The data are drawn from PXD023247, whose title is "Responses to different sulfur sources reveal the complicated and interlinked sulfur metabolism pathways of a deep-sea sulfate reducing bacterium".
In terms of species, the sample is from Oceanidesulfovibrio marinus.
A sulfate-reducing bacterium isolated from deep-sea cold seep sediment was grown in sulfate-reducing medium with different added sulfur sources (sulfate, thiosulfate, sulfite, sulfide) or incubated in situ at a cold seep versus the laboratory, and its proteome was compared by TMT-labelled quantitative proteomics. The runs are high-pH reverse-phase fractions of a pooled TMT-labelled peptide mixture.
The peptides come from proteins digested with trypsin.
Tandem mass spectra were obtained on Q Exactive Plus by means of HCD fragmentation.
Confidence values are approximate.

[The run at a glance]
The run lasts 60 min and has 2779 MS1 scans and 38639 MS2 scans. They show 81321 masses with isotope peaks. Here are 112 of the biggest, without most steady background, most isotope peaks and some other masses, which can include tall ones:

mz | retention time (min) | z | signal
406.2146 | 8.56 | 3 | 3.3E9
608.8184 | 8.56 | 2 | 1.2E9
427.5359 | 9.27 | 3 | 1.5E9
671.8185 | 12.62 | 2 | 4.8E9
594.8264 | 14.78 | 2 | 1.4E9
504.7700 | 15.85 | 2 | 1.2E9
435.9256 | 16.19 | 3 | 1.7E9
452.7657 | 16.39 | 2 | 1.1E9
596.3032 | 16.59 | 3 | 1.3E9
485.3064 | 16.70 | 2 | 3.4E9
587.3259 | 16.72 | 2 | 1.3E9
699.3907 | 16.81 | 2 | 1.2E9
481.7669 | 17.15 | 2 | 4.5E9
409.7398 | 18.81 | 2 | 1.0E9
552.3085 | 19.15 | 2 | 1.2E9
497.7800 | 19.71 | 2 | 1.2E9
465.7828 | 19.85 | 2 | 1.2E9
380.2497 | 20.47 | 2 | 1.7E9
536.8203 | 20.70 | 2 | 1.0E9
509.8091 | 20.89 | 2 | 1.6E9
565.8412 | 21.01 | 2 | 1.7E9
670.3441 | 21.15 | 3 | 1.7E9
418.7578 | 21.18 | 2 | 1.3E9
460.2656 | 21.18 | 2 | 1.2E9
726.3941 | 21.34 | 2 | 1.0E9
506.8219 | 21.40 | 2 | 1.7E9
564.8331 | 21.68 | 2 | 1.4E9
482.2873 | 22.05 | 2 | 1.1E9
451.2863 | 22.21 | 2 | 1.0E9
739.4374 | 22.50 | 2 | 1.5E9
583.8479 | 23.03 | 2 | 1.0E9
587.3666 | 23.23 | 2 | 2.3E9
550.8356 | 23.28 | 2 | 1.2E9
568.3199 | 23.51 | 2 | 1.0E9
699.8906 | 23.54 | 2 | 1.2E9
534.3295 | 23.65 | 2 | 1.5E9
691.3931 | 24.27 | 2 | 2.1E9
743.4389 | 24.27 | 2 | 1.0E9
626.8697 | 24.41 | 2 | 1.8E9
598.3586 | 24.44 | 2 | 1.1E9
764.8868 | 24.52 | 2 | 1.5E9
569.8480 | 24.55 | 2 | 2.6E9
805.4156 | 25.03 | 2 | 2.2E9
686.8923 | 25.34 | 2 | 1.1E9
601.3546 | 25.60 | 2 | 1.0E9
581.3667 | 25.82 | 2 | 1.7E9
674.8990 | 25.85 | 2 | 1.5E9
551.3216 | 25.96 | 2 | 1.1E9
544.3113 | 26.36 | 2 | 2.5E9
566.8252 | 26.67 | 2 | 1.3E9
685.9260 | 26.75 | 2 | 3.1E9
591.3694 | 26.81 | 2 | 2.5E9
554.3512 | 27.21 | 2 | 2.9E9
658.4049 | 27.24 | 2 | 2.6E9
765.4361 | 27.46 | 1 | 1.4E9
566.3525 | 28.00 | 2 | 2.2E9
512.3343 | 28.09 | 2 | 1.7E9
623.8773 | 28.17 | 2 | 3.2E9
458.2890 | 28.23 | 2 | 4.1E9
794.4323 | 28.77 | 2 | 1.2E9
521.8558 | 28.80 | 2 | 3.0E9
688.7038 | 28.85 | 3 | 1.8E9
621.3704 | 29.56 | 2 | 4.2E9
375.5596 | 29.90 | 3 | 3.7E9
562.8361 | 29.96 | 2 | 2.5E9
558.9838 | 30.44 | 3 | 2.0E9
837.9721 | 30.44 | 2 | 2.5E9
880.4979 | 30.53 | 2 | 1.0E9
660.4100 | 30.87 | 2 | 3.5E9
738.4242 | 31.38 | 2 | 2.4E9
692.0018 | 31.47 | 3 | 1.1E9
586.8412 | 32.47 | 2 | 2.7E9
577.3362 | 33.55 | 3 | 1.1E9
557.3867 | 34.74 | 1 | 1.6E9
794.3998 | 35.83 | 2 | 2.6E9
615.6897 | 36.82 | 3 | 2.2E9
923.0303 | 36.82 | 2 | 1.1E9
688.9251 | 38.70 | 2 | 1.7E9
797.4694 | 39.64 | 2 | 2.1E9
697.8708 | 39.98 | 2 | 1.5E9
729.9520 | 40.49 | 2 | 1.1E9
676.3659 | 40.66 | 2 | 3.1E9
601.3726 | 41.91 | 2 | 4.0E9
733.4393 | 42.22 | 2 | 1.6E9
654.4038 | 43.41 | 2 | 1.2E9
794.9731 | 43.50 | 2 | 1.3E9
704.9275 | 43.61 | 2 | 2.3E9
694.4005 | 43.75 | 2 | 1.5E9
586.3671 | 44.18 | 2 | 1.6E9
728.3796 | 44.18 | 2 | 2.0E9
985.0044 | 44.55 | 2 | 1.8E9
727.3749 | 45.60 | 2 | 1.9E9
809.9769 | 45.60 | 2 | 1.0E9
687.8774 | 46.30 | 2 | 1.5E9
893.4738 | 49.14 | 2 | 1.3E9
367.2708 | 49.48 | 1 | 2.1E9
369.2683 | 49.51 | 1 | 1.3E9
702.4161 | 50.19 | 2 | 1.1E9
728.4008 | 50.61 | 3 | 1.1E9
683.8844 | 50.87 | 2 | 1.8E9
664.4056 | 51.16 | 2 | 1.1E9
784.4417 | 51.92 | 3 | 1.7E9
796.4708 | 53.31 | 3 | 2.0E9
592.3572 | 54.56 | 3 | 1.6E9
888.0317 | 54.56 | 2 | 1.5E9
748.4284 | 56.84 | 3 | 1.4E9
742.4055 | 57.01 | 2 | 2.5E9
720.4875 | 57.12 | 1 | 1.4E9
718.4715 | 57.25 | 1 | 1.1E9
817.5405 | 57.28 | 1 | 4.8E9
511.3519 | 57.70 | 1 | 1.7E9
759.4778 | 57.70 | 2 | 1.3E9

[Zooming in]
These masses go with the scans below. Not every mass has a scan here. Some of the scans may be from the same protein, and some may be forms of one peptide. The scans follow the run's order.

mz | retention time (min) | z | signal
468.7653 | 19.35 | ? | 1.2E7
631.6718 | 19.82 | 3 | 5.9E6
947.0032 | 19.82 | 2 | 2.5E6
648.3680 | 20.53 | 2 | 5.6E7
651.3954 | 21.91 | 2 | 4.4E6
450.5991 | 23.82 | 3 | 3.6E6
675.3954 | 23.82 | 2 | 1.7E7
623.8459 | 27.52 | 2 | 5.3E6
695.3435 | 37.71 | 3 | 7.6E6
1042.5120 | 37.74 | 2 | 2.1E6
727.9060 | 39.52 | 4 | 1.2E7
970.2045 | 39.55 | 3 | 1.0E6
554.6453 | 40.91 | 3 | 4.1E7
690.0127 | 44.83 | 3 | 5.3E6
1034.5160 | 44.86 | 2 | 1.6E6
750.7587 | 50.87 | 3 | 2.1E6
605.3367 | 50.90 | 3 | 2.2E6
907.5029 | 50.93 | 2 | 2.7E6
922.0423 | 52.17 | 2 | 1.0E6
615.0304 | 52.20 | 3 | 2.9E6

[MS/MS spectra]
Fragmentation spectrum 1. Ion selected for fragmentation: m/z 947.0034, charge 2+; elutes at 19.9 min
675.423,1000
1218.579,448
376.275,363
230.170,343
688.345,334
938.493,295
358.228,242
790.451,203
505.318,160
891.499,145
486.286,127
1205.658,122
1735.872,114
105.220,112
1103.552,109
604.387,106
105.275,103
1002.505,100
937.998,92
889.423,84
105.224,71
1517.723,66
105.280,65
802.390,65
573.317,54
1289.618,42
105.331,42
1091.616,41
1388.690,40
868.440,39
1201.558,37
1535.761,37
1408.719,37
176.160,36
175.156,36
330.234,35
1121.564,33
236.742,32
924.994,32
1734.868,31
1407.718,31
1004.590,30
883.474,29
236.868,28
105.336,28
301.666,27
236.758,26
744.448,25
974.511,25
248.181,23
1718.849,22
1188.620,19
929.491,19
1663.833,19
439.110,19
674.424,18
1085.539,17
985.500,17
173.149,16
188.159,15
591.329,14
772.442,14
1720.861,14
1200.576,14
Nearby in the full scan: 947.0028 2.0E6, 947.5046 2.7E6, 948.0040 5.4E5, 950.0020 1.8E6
Suggested sequence: (+229.16)-QQSDNSITN(+0.98)AVEK(+229.16)
Confidence in the match: 0.99
Peaks accounted for: 675.423 y4; 1218.579 b9; 376.275 y1; 230.170 intact tag; 688.345 b4; 938.493 precursor-NH3^2+; 358.228 b1; 790.451 y5; 505.318 y2; 891.499 y6; 486.286 b2; 1205.658 y9; 1103.552 b8; 604.387 y3; 1002.505 b7; 937.998 precursor-H2O^2+; 889.423 b6; 1517.723 b12; 802.390 b5; 573.317 b3; 1289.618 b10; 1091.616 y8; 1388.690 b11; 1201.558 b9-NH3; 1535.761 y12; 1408.719 y11 M+1; 330.234 a1; 1407.718 y11; 1004.590 y7; 974.511 a7; 1188.620 y9-NH3; 1085.539 b8-H2O; 772.442 y5-H2O; 1200.576 b9-H2O

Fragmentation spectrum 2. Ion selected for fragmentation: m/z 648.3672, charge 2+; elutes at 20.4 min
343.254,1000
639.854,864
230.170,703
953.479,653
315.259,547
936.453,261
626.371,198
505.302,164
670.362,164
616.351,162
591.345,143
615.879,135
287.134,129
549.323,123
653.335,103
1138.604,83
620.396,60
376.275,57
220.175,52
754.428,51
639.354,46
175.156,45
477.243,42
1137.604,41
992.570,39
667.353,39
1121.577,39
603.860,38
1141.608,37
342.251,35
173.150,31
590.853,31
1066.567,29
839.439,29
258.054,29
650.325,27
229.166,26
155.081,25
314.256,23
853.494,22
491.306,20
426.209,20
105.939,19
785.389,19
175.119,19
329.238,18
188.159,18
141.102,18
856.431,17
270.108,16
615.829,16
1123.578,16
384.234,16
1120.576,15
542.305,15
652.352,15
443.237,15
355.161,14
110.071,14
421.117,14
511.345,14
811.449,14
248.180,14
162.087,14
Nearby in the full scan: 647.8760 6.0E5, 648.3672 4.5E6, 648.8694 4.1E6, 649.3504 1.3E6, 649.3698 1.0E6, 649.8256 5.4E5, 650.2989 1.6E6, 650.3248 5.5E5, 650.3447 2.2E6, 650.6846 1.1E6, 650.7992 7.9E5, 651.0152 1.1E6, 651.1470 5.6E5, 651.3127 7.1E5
Suggested sequence: (+229.16)-IPADQVRPGN
Confidence in the match: 0.99
Peaks accounted for: 343.254 b1; 639.854 precursor-NH3^2+; 230.170 intact tag; 953.479 y9; 315.259 a1; 936.453 y9-NH3; 626.371 b4; 505.302 b7^2+; 670.362 y6; 287.134 y3; 653.335 y6-NH3; 754.428 b5; 477.243 y9^2+; 992.570 b7-NH3; 667.353 int PADQVR; 155.081 int PG; 853.494 b6; 426.209 y4-NH3; 785.389 y7; 856.431 y8; 270.108 y3-NH3; 384.234 int QVR; 542.305 y5; 443.237 y4; 511.345 b3

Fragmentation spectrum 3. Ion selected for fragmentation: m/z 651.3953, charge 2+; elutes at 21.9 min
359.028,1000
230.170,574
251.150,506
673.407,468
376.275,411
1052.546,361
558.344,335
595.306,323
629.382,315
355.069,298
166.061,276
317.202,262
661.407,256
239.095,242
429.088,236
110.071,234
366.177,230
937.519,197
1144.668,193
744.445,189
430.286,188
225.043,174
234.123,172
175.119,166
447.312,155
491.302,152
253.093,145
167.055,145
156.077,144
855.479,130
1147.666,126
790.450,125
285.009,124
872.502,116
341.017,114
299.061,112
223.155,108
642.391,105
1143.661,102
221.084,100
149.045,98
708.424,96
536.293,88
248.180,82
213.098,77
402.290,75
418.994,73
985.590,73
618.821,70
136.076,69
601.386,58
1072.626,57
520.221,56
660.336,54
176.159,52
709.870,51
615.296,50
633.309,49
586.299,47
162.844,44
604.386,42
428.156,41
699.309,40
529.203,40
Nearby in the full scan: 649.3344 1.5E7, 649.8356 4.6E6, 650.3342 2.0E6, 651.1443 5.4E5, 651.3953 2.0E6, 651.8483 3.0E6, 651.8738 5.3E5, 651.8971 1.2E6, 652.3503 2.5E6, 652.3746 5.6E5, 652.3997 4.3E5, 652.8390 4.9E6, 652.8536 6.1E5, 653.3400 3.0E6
Suggested sequence: (+229.16)-SIQAPEAK(+229.16)
Confidence in the match: 0.99
Peaks accounted for: 230.170 intact tag; 673.407 y4; 376.275 y1; 558.344 b3; 629.382 b4; 317.202 b1; 744.445 y5; 430.286 b2; 447.312 y2; 855.479 b6; 872.502 y6; 642.391 precursor-H2O^2+; 708.424 b5-H2O; 402.290 a2; 985.590 y7; 601.386 a4

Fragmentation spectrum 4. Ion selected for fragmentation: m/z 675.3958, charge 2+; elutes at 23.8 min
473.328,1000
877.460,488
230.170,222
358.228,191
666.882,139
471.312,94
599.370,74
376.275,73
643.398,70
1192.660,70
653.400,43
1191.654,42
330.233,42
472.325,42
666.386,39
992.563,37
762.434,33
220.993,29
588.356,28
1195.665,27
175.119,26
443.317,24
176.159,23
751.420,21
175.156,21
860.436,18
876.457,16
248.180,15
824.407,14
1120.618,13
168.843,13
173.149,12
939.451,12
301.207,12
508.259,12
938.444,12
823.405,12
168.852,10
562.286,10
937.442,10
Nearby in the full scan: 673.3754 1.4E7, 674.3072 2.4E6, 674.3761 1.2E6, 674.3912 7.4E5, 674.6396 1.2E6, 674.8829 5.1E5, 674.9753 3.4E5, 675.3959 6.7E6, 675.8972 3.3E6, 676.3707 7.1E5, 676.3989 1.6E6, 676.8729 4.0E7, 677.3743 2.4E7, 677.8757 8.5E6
Suggested sequence: (+229.16)-QIQYDPK(+229.16)
Confidence in the match: 0.99
Peaks accounted for: 473.328 y2; 877.460 b5; 230.170 intact tag; 358.228 b1; 666.882 precursor-NH3^2+; 471.312 b2; 599.370 b3; 376.275 y1; 330.233 a1; 666.386 precursor-H2O^2+; 992.563 y6; 762.434 b4; 588.356 y3; 443.317 a2; 751.420 y4; 860.436 b5-NH3

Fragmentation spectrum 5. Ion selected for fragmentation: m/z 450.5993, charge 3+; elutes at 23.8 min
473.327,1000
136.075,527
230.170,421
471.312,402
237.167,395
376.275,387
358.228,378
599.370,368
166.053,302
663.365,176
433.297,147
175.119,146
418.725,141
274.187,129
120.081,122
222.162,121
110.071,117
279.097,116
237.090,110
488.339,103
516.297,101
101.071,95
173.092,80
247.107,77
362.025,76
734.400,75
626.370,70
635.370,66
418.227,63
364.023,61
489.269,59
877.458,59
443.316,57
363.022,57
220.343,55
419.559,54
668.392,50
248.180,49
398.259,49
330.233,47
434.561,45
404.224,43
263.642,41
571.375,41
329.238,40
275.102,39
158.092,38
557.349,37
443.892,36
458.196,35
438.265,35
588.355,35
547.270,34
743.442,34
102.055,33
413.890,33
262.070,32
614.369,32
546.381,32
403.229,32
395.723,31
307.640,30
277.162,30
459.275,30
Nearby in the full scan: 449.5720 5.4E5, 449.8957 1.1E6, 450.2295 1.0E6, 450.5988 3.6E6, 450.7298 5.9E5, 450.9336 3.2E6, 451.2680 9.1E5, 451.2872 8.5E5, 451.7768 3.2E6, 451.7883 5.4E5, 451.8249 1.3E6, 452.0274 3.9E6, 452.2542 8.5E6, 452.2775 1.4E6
Same neutral mass as scan 4, in a different charge state and at about the same time. Recurring here: that scan's b1, b2, b3, b5, y1, y2 and y3.
Suggested sequence: (+229.16)-QIQYDPK(+229.16)
Confidence in the match: 0.99
Peaks accounted for: 473.327 y2; 136.075 immonium Y; 230.170 intact tag; 471.312 b2; 237.167 y2^2+; 376.275 y1; 358.228 b1; 599.370 b3; 279.097 int YD; 101.071 immonium Q; 877.458 b5; 443.316 a2; 330.233 a1; 571.375 a3; 588.355 y3

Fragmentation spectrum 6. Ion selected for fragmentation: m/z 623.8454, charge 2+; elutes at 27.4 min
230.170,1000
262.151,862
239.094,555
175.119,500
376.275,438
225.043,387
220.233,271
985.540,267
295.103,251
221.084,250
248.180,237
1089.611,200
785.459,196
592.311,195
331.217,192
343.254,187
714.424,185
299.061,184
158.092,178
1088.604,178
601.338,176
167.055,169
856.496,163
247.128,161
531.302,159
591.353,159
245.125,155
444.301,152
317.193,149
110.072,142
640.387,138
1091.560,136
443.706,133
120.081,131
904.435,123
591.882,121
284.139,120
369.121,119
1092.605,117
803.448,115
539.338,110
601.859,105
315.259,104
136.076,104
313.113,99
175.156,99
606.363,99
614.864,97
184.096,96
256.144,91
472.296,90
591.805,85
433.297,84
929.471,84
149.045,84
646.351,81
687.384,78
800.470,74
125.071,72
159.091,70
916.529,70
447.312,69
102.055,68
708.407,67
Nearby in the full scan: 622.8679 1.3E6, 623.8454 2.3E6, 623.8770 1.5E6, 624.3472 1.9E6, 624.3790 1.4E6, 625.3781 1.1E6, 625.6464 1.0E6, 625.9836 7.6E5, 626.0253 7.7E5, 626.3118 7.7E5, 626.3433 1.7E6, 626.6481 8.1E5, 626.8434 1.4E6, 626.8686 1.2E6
Suggested sequence: (+229.16)-LEEIAAESR
Confidence in the match: 0.99
Peaks accounted for: 230.170 intact tag; 262.151 y2; 175.119 y1; 985.540 b7; 785.459 b5; 343.254 b1; 714.424 b4; 158.092 y1-NH3; 601.338 b3; 856.496 b6; 245.125 y2-NH3; 444.301 a2; 904.435 y8; 315.259 a1; 472.296 b2; 646.351 y6; 102.055 immonium E

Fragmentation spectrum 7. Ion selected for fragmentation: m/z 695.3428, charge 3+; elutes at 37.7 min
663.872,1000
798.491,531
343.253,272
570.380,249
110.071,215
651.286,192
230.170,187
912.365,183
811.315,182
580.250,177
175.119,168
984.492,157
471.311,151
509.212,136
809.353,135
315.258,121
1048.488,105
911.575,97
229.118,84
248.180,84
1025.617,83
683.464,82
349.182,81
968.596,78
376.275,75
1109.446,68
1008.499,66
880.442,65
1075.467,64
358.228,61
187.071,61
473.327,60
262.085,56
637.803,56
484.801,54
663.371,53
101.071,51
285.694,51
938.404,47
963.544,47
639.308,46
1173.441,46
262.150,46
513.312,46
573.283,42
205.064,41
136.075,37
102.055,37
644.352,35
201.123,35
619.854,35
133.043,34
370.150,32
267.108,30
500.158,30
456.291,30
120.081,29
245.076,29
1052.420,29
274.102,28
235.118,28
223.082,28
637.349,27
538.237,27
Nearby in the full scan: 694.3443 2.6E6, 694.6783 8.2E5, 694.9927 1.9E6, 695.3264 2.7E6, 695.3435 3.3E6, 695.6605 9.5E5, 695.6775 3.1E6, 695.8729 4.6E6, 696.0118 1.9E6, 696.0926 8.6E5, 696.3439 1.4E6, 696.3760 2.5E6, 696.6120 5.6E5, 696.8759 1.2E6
Suggested sequence: (+229.16)-QIVLDIGGM(+15.99)TC(+57.02)AAC(+57.02)SSR
Confidence in the match: 0.99
Peaks accounted for: 798.491 b5; 570.380 b3; 651.286 y6; 230.170 intact tag; 912.365 y8; 811.315 y7; 580.250 y5; 175.119 y1; 471.311 b2; 509.212 y4; 911.575 b6; 1025.617 b8; 683.464 b4; 349.182 y3; 968.596 b7; 1109.446 y11-CH4SO; 358.228 b1; 262.085 int GGM(+15.99); 101.071 immonium Q; 1173.441 y11; 262.150 y2; 133.043 immonium C(cam); 1052.420 y10-CH4SO

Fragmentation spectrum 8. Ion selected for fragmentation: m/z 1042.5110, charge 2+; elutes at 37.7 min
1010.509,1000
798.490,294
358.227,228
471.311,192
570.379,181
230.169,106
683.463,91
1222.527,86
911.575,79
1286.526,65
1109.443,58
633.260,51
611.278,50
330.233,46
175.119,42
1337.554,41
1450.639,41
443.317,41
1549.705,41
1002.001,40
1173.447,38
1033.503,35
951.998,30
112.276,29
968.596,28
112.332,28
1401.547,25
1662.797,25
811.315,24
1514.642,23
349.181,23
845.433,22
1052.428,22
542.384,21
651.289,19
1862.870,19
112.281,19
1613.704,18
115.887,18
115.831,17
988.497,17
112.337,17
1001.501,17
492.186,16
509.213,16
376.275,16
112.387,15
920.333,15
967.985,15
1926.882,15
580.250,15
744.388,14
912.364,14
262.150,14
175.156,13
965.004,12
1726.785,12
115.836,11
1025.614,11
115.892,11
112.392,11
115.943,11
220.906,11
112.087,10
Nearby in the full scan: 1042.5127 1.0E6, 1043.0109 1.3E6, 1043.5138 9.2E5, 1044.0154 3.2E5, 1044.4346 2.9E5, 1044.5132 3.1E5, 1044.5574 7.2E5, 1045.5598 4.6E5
Same neutral mass as scan 7, at another charge and at about the same time. The peaks in common include scan 7's y2, y3, y4, y5, y6, y7, y8 and y11.
Suggested sequence: (+229.16)-QIVLDIGGM(+15.99)TC(+57.02)AAC(+57.02)SSR
Confidence in the match: 0.99
Peaks accounted for: 1010.509 precursor-CH4SO^2+; 798.490 b5; 358.227 b1; 471.311 b2; 570.379 b3; 230.169 intact tag; 683.463 b4; 1222.527 y12-CH4SO; 911.575 b6; 1286.526 y12; 1109.443 y11-CH4SO; 330.233 a1; 175.119 y1; 1337.554 y13-CH4SO; 1450.639 y14-CH4SO; 443.317 a2; 1549.705 y15-CH4SO; 1173.447 y11; 1033.503 precursor-H2O^2+; 968.596 b7; 1401.547 y13; 1662.797 y16-CH4SO; 811.315 y7; 1514.642 y14; 349.181 y3; 1052.428 y10-CH4SO; 542.384 a3; 651.289 y6; 1613.704 y15; 492.186 y4-NH3; 509.213 y4; 580.250 y5; 912.364 y8; 262.150 y2; 1726.785 y16; 1025.614 b8; 112.087 immonium R-NH3

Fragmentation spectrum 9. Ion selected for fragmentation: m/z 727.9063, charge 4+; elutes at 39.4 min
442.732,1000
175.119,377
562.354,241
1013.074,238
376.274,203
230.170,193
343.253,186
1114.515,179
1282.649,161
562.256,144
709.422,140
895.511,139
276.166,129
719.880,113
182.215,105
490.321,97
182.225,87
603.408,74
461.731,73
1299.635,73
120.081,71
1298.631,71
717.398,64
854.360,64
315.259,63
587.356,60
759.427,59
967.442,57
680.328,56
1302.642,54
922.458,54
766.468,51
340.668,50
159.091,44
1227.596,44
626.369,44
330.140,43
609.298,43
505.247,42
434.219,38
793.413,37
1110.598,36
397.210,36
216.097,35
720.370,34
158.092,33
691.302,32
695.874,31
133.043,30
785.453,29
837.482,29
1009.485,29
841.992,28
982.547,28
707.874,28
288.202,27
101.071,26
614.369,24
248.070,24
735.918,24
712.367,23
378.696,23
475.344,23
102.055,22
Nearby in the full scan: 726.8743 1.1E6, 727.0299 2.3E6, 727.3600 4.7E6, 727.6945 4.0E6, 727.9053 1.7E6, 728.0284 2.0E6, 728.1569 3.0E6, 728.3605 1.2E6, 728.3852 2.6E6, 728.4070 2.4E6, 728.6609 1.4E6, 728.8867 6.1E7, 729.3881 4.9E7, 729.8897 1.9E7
Suggested sequence: (+229.16)-ALMVDGK(+229.16)PEAVLGVADPPREETR
Confidence in the match: 0.85
Peaks accounted for: 442.732 y7^2+; 175.119 y1; 1013.074 b16^2+; 230.170 intact tag; 276.166 y2; 719.880 y13^2+; 717.398 y18^3+; 587.356 b7^2+; 759.427 b5; 609.298 int PPREE; 434.219 y7-NH3^2+; 397.210 int PEAV; 158.092 y1-NH3; 785.453 b11^2+; 841.992 b12^2+; 735.918 b10^2+; 102.055 immonium E

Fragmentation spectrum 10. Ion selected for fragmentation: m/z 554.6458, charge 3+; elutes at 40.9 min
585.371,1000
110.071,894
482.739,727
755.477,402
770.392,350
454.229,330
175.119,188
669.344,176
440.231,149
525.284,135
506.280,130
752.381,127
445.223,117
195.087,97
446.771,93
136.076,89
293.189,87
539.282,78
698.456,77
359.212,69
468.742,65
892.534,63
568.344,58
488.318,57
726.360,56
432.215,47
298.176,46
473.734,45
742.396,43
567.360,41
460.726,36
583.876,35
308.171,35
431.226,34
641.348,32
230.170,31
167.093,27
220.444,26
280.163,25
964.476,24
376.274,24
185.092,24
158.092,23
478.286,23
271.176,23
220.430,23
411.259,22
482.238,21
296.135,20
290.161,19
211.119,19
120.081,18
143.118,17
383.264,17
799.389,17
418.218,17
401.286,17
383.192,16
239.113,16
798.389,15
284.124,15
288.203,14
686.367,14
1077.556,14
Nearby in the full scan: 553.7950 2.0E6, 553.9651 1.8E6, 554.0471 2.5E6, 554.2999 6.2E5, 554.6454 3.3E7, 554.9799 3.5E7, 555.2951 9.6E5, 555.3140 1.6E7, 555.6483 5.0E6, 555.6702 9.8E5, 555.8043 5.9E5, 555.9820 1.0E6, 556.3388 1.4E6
Suggested sequence: (+229.16)-EFYTHGIPSLLR
Confidence in the match: 0.99
Peaks accounted for: 585.371 y5; 110.071 immonium H; 482.739 b6^2+; 755.477 y7; 770.392 b4; 454.229 b5^2+; 175.119 y1; 669.344 b3; 506.280 b2; 752.381 b4-H2O; 445.223 b5-H2O^2+; 195.087 int HG; 446.771 y8^2+; 136.076 immonium Y; 293.189 y5^2+; 539.282 b7^2+; 698.456 y6; 359.212 b1; 892.534 y8; 568.344 y5-NH3; 488.318 y4; 298.176 int IPS; 473.734 b6-H2O^2+; 742.396 a4; 567.360 y5-H2O; 308.171 int HGI; 641.348 a3; 230.170 intact tag; 167.093 int HG-CO; 280.163 int IPS-H2O; 964.476 b6; 185.092 int PS; 158.092 y1-NH3; 478.286 a2; 271.176 y2-NH3; 411.259 int IPSL; 296.135 int THG; 211.119 int TH-CO; 120.081 immonium F; 401.286 y3; 239.113 int TH; 288.203 y2; 1077.556 b7

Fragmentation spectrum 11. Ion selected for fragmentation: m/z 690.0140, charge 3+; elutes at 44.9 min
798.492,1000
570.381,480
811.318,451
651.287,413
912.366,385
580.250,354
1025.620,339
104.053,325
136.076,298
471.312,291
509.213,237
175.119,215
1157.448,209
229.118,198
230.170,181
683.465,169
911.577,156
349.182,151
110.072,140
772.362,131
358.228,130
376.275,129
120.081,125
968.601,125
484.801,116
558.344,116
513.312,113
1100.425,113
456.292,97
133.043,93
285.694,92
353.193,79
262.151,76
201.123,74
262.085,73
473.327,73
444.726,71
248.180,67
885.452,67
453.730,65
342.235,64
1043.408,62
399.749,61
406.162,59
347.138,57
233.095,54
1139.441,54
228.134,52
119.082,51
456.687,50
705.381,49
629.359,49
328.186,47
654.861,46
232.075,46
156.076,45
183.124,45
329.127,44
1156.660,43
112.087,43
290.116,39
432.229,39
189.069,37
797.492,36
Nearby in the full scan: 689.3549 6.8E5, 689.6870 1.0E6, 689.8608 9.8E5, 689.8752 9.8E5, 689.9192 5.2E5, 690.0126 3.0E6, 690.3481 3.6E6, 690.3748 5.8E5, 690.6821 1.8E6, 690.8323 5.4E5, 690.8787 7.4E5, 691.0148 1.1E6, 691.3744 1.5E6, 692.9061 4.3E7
Compared with scan 7, the neutral mass is about 15.99 Da lighter. The peaks in common include scan 7's y1, y2, y3, y4, y5, y6, y7 and y8. Moved by the same mass: scan 7's y11 to 1157.448.
Suggested sequence: (+229.16)-QIVLDIGGMTC(+57.02)AAC(+57.02)SSR
Confidence in the match: 0.99
Peaks accounted for: 798.492 b5; 570.381 b3; 811.318 y7; 651.287 y6; 912.366 y8; 580.250 y5; 1025.620 b8; 104.053 immonium M; 471.312 b2; 509.213 y4; 175.119 y1; 1157.448 y11; 229.118 int LD; 230.170 intact tag; 683.465 b4; 911.577 b6; 349.182 y3; 358.228 b1; 968.601 b7; 1100.425 y10; 133.043 immonium C(cam); 262.151 y2; 201.123 int LD-CO; 262.085 int TC(+57.02); 1043.408 y9; 406.162 y7^2+; 347.138 int GGMT; 233.095 int MT; 1139.441 y11-H2O; 228.134 int IGG; 456.687 y8^2+; 328.186 int VLD; 232.075 int C(+57.02)A; 1156.660 b9; 112.087 immonium R-NH3; 290.116 int GMT; 189.069 int GM

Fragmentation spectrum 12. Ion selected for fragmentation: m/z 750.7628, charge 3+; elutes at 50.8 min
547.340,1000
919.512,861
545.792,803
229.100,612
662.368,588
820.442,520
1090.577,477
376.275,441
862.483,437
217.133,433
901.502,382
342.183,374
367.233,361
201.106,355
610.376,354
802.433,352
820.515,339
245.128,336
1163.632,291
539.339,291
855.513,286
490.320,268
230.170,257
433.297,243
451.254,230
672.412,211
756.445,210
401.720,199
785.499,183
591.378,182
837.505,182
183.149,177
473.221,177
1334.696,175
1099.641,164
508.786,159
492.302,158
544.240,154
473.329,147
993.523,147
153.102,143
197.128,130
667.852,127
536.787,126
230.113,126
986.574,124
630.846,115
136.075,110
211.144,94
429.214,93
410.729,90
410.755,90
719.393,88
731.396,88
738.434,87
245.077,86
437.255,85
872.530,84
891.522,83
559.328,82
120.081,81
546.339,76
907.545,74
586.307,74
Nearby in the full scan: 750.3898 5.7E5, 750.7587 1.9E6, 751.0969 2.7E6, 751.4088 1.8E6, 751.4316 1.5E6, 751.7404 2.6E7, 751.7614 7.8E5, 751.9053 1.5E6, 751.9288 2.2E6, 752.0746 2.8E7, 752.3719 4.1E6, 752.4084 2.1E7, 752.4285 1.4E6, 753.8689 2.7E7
Suggested sequence: (+229.16)-EVTLLSGGLDESPIAYK(+229.16)
Confidence in the match: 0.99
Peaks accounted for: 376.275 y1; 610.376 y3; 820.515 y5; 539.339 y2; 230.170 intact tag; 672.412 b4; 785.499 b5; 986.574 b8; 136.075 immonium Y; 410.755 y5^2+; 872.530 b6; 559.328 b3; 907.545 y6
Another precursor seems to contribute: (+229.16)-M(+15.99)ITAGTVPFPMLSDGGGK(+229.16), charge 3, m/z 751.74; its peaks: 433.297 y2; 490.320 y3; 547.340 y4; 662.368 y5; 719.393 b5; 820.442 b6; 862.483 y7; 919.512 b7; 993.523 y8; 1090.577 y9; 1163.632 b9; 1334.696 y11

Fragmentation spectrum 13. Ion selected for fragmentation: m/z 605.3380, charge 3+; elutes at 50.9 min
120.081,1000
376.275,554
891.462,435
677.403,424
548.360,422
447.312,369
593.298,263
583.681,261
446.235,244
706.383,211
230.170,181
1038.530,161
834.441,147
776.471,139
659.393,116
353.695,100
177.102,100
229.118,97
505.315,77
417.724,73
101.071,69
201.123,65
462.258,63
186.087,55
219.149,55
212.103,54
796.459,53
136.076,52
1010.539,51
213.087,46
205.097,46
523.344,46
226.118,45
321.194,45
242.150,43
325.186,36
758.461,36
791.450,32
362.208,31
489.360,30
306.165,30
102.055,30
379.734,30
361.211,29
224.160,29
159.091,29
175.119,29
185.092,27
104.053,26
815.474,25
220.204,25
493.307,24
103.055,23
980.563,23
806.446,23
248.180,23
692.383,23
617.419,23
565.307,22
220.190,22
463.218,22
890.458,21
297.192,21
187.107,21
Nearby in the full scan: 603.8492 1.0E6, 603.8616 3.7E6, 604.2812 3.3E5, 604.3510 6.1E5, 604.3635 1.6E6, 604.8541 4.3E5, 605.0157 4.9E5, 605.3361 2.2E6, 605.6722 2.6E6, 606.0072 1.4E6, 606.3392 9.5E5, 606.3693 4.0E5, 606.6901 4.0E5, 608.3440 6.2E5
Suggested sequence: (+229.16)-MTMLQGFVETAK(+229.16)
Confidence in the match: 0.99
Peaks accounted for: 120.081 immonium F; 376.275 y1; 891.462 b6; 677.403 y4; 548.360 y3; 447.312 y2; 593.298 b3; 706.383 b4; 230.170 intact tag; 1038.530 b7; 834.441 b5; 776.471 y5; 659.393 y4-H2O; 177.102 int GF-CO; 229.118 int VE; 101.071 immonium Q; 201.123 int VE-CO; 462.258 b2; 186.087 int QG; 1010.539 a7; 205.097 int GF; 242.150 int LQ; 758.461 y5-H2O; 102.055 immonium E; 379.734 y5-H2O^2+; 361.211 b1; 224.160 y2^2+; 104.053 immonium M; 980.563 y7; 806.446 a5; 565.307 a3

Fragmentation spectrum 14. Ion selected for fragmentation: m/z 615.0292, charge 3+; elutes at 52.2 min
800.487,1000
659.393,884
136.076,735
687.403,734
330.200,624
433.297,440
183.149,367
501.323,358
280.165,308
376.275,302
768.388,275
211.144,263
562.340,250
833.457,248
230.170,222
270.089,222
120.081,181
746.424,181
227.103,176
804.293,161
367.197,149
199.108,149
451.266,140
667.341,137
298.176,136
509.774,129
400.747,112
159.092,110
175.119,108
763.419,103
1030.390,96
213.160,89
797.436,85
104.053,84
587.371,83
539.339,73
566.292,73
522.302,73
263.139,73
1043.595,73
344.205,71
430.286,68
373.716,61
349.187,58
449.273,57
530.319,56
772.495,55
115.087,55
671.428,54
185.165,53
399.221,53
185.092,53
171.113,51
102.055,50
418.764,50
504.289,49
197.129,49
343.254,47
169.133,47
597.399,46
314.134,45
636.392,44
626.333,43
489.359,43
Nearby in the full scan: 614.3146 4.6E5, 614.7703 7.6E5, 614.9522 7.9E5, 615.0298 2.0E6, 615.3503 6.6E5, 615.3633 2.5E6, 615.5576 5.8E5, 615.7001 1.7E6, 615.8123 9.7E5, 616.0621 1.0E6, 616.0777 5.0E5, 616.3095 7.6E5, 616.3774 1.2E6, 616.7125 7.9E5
Suggested sequence: (+229.16)-SLAWLPLSSPEGK(+229.16)
Confidence in the match: 0.99
Peaks accounted for: 800.487 b5; 659.393 y4; 687.403 b4; 330.200 y4^2+; 433.297 y2; 183.149 int LP-CO; 501.323 b3; 280.165 int PLS-H2O; 376.275 y1; 211.144 int LP; 562.340 y3; 833.457 y6; 230.170 intact tag; 746.424 y5; 227.103 int PE; 199.108 int PE-CO; 298.176 int PLS; 159.092 immonium W; 522.302 y8^2+; 1043.595 y8; 430.286 b2; 373.716 y5^2+; 772.495 a5; 185.092 int SP; 102.055 immonium E; 314.134 int SPE

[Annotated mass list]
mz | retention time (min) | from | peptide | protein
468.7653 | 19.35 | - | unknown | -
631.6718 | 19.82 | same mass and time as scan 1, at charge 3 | (+229.16)-QQSDNSITN(+0.98)AVEK(+229.16) | Copper-translocating P-type ATPase (A0ABX6NF76)
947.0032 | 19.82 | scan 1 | (+229.16)-QQSDNSITN(+0.98)AVEK(+229.16) | Copper-translocating P-type ATPase (A0ABX6NF76)
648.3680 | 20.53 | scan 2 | (+229.16)-IPADQVRPGN | Copper-translocating P-type ATPase (A0ABX6NF76)
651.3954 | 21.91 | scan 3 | (+229.16)-SIQAPEAK(+229.16) | Copper-translocating P-type ATPase (A0ABX6NF76)
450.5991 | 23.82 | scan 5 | (+229.16)-QIQYDPK(+229.16) | Copper-translocating P-type ATPase (A0ABX6NF76)
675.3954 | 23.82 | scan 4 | (+229.16)-QIQYDPK(+229.16) | Copper-translocating P-type ATPase (A0ABX6NF76)
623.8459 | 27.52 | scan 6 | (+229.16)-LEEIAAESR | PAS domain-containing protein (A0ABX6NBV5)
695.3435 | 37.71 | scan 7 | (+229.16)-QIVLDIGGM(+15.99)TC(+57.02)AAC(+57.02)SSR | Copper-translocating P-type ATPase (A0ABX6NF76)
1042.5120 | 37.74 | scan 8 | (+229.16)-QIVLDIGGM(+15.99)TC(+57.02)AAC(+57.02)SSR | Copper-translocating P-type ATPase (A0ABX6NF76)
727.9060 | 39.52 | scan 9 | (+229.16)-ALMVDGK(+229.16)PEAVLGVADPPREETR | Copper-translocating P-type ATPase (A0ABX6NF76)
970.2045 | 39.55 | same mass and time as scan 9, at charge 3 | (+229.16)-ALMVDGK(+229.16)PEAVLGVADPPREETR | Copper-translocating P-type ATPase (A0ABX6NF76)
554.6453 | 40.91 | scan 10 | (+229.16)-EFYTHGIPSLLR | Copper-translocating P-type ATPase (A0ABX6NF76)
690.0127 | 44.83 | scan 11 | (+229.16)-QIVLDIGGMTC(+57.02)AAC(+57.02)SSR | Copper-translocating P-type ATPase (A0ABX6NF76)
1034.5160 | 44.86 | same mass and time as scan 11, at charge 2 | (+229.16)-QIVLDIGGMTC(+57.02)AAC(+57.02)SSR | Copper-translocating P-type ATPase (A0ABX6NF76)
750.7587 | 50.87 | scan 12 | (+229.16)-EVTLLSGGLDESPIAYK(+229.16) | 3'-phosphate/5'-hydroxy nucleic acid ligase (A0ABX6NHN1)
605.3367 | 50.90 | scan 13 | (+229.16)-MTMLQGFVETAK(+229.16) | PAS domain-containing protein (A0ABX6NBV5)
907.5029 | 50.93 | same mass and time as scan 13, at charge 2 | (+229.16)-MTMLQGFVETAK(+229.16) | PAS domain-containing protein (A0ABX6NBV5)
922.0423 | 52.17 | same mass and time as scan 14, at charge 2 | (+229.16)-SLAWLPLSSPEGK(+229.16) | 3'-phosphate/5'-hydroxy nucleic acid ligase (A0ABX6NHN1)
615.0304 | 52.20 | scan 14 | (+229.16)-SLAWLPLSSPEGK(+229.16) | 3'-phosphate/5'-hydroxy nucleic acid ligase (A0ABX6NHN1)

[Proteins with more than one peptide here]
- Scans 1, 2, 3, 4, 5, 7, 8, 9, 10 and 11: 7 peptides of Copper-translocating P-type ATPase (E8L03_07610, A0ABX6NF76). These scans cover residues 48-67, 82-98, 234-245, 349-358, 587-594 and 660-682 of its 877 residues.
- Scans 6 and 13: 2 peptides of PAS domain-containing protein (E8L03_03635, A0ABX6NBV5). These scans cover residues 94-105 and 134-142 of its 820 residues.
- Scans 12 and 14: 2 peptides of 3'-phosphate/5'-hydroxy nucleic acid ligase (E8L03_14900, A0ABX6NHN1). These scans cover residues 291-303 and 427-443 of its 472 residues.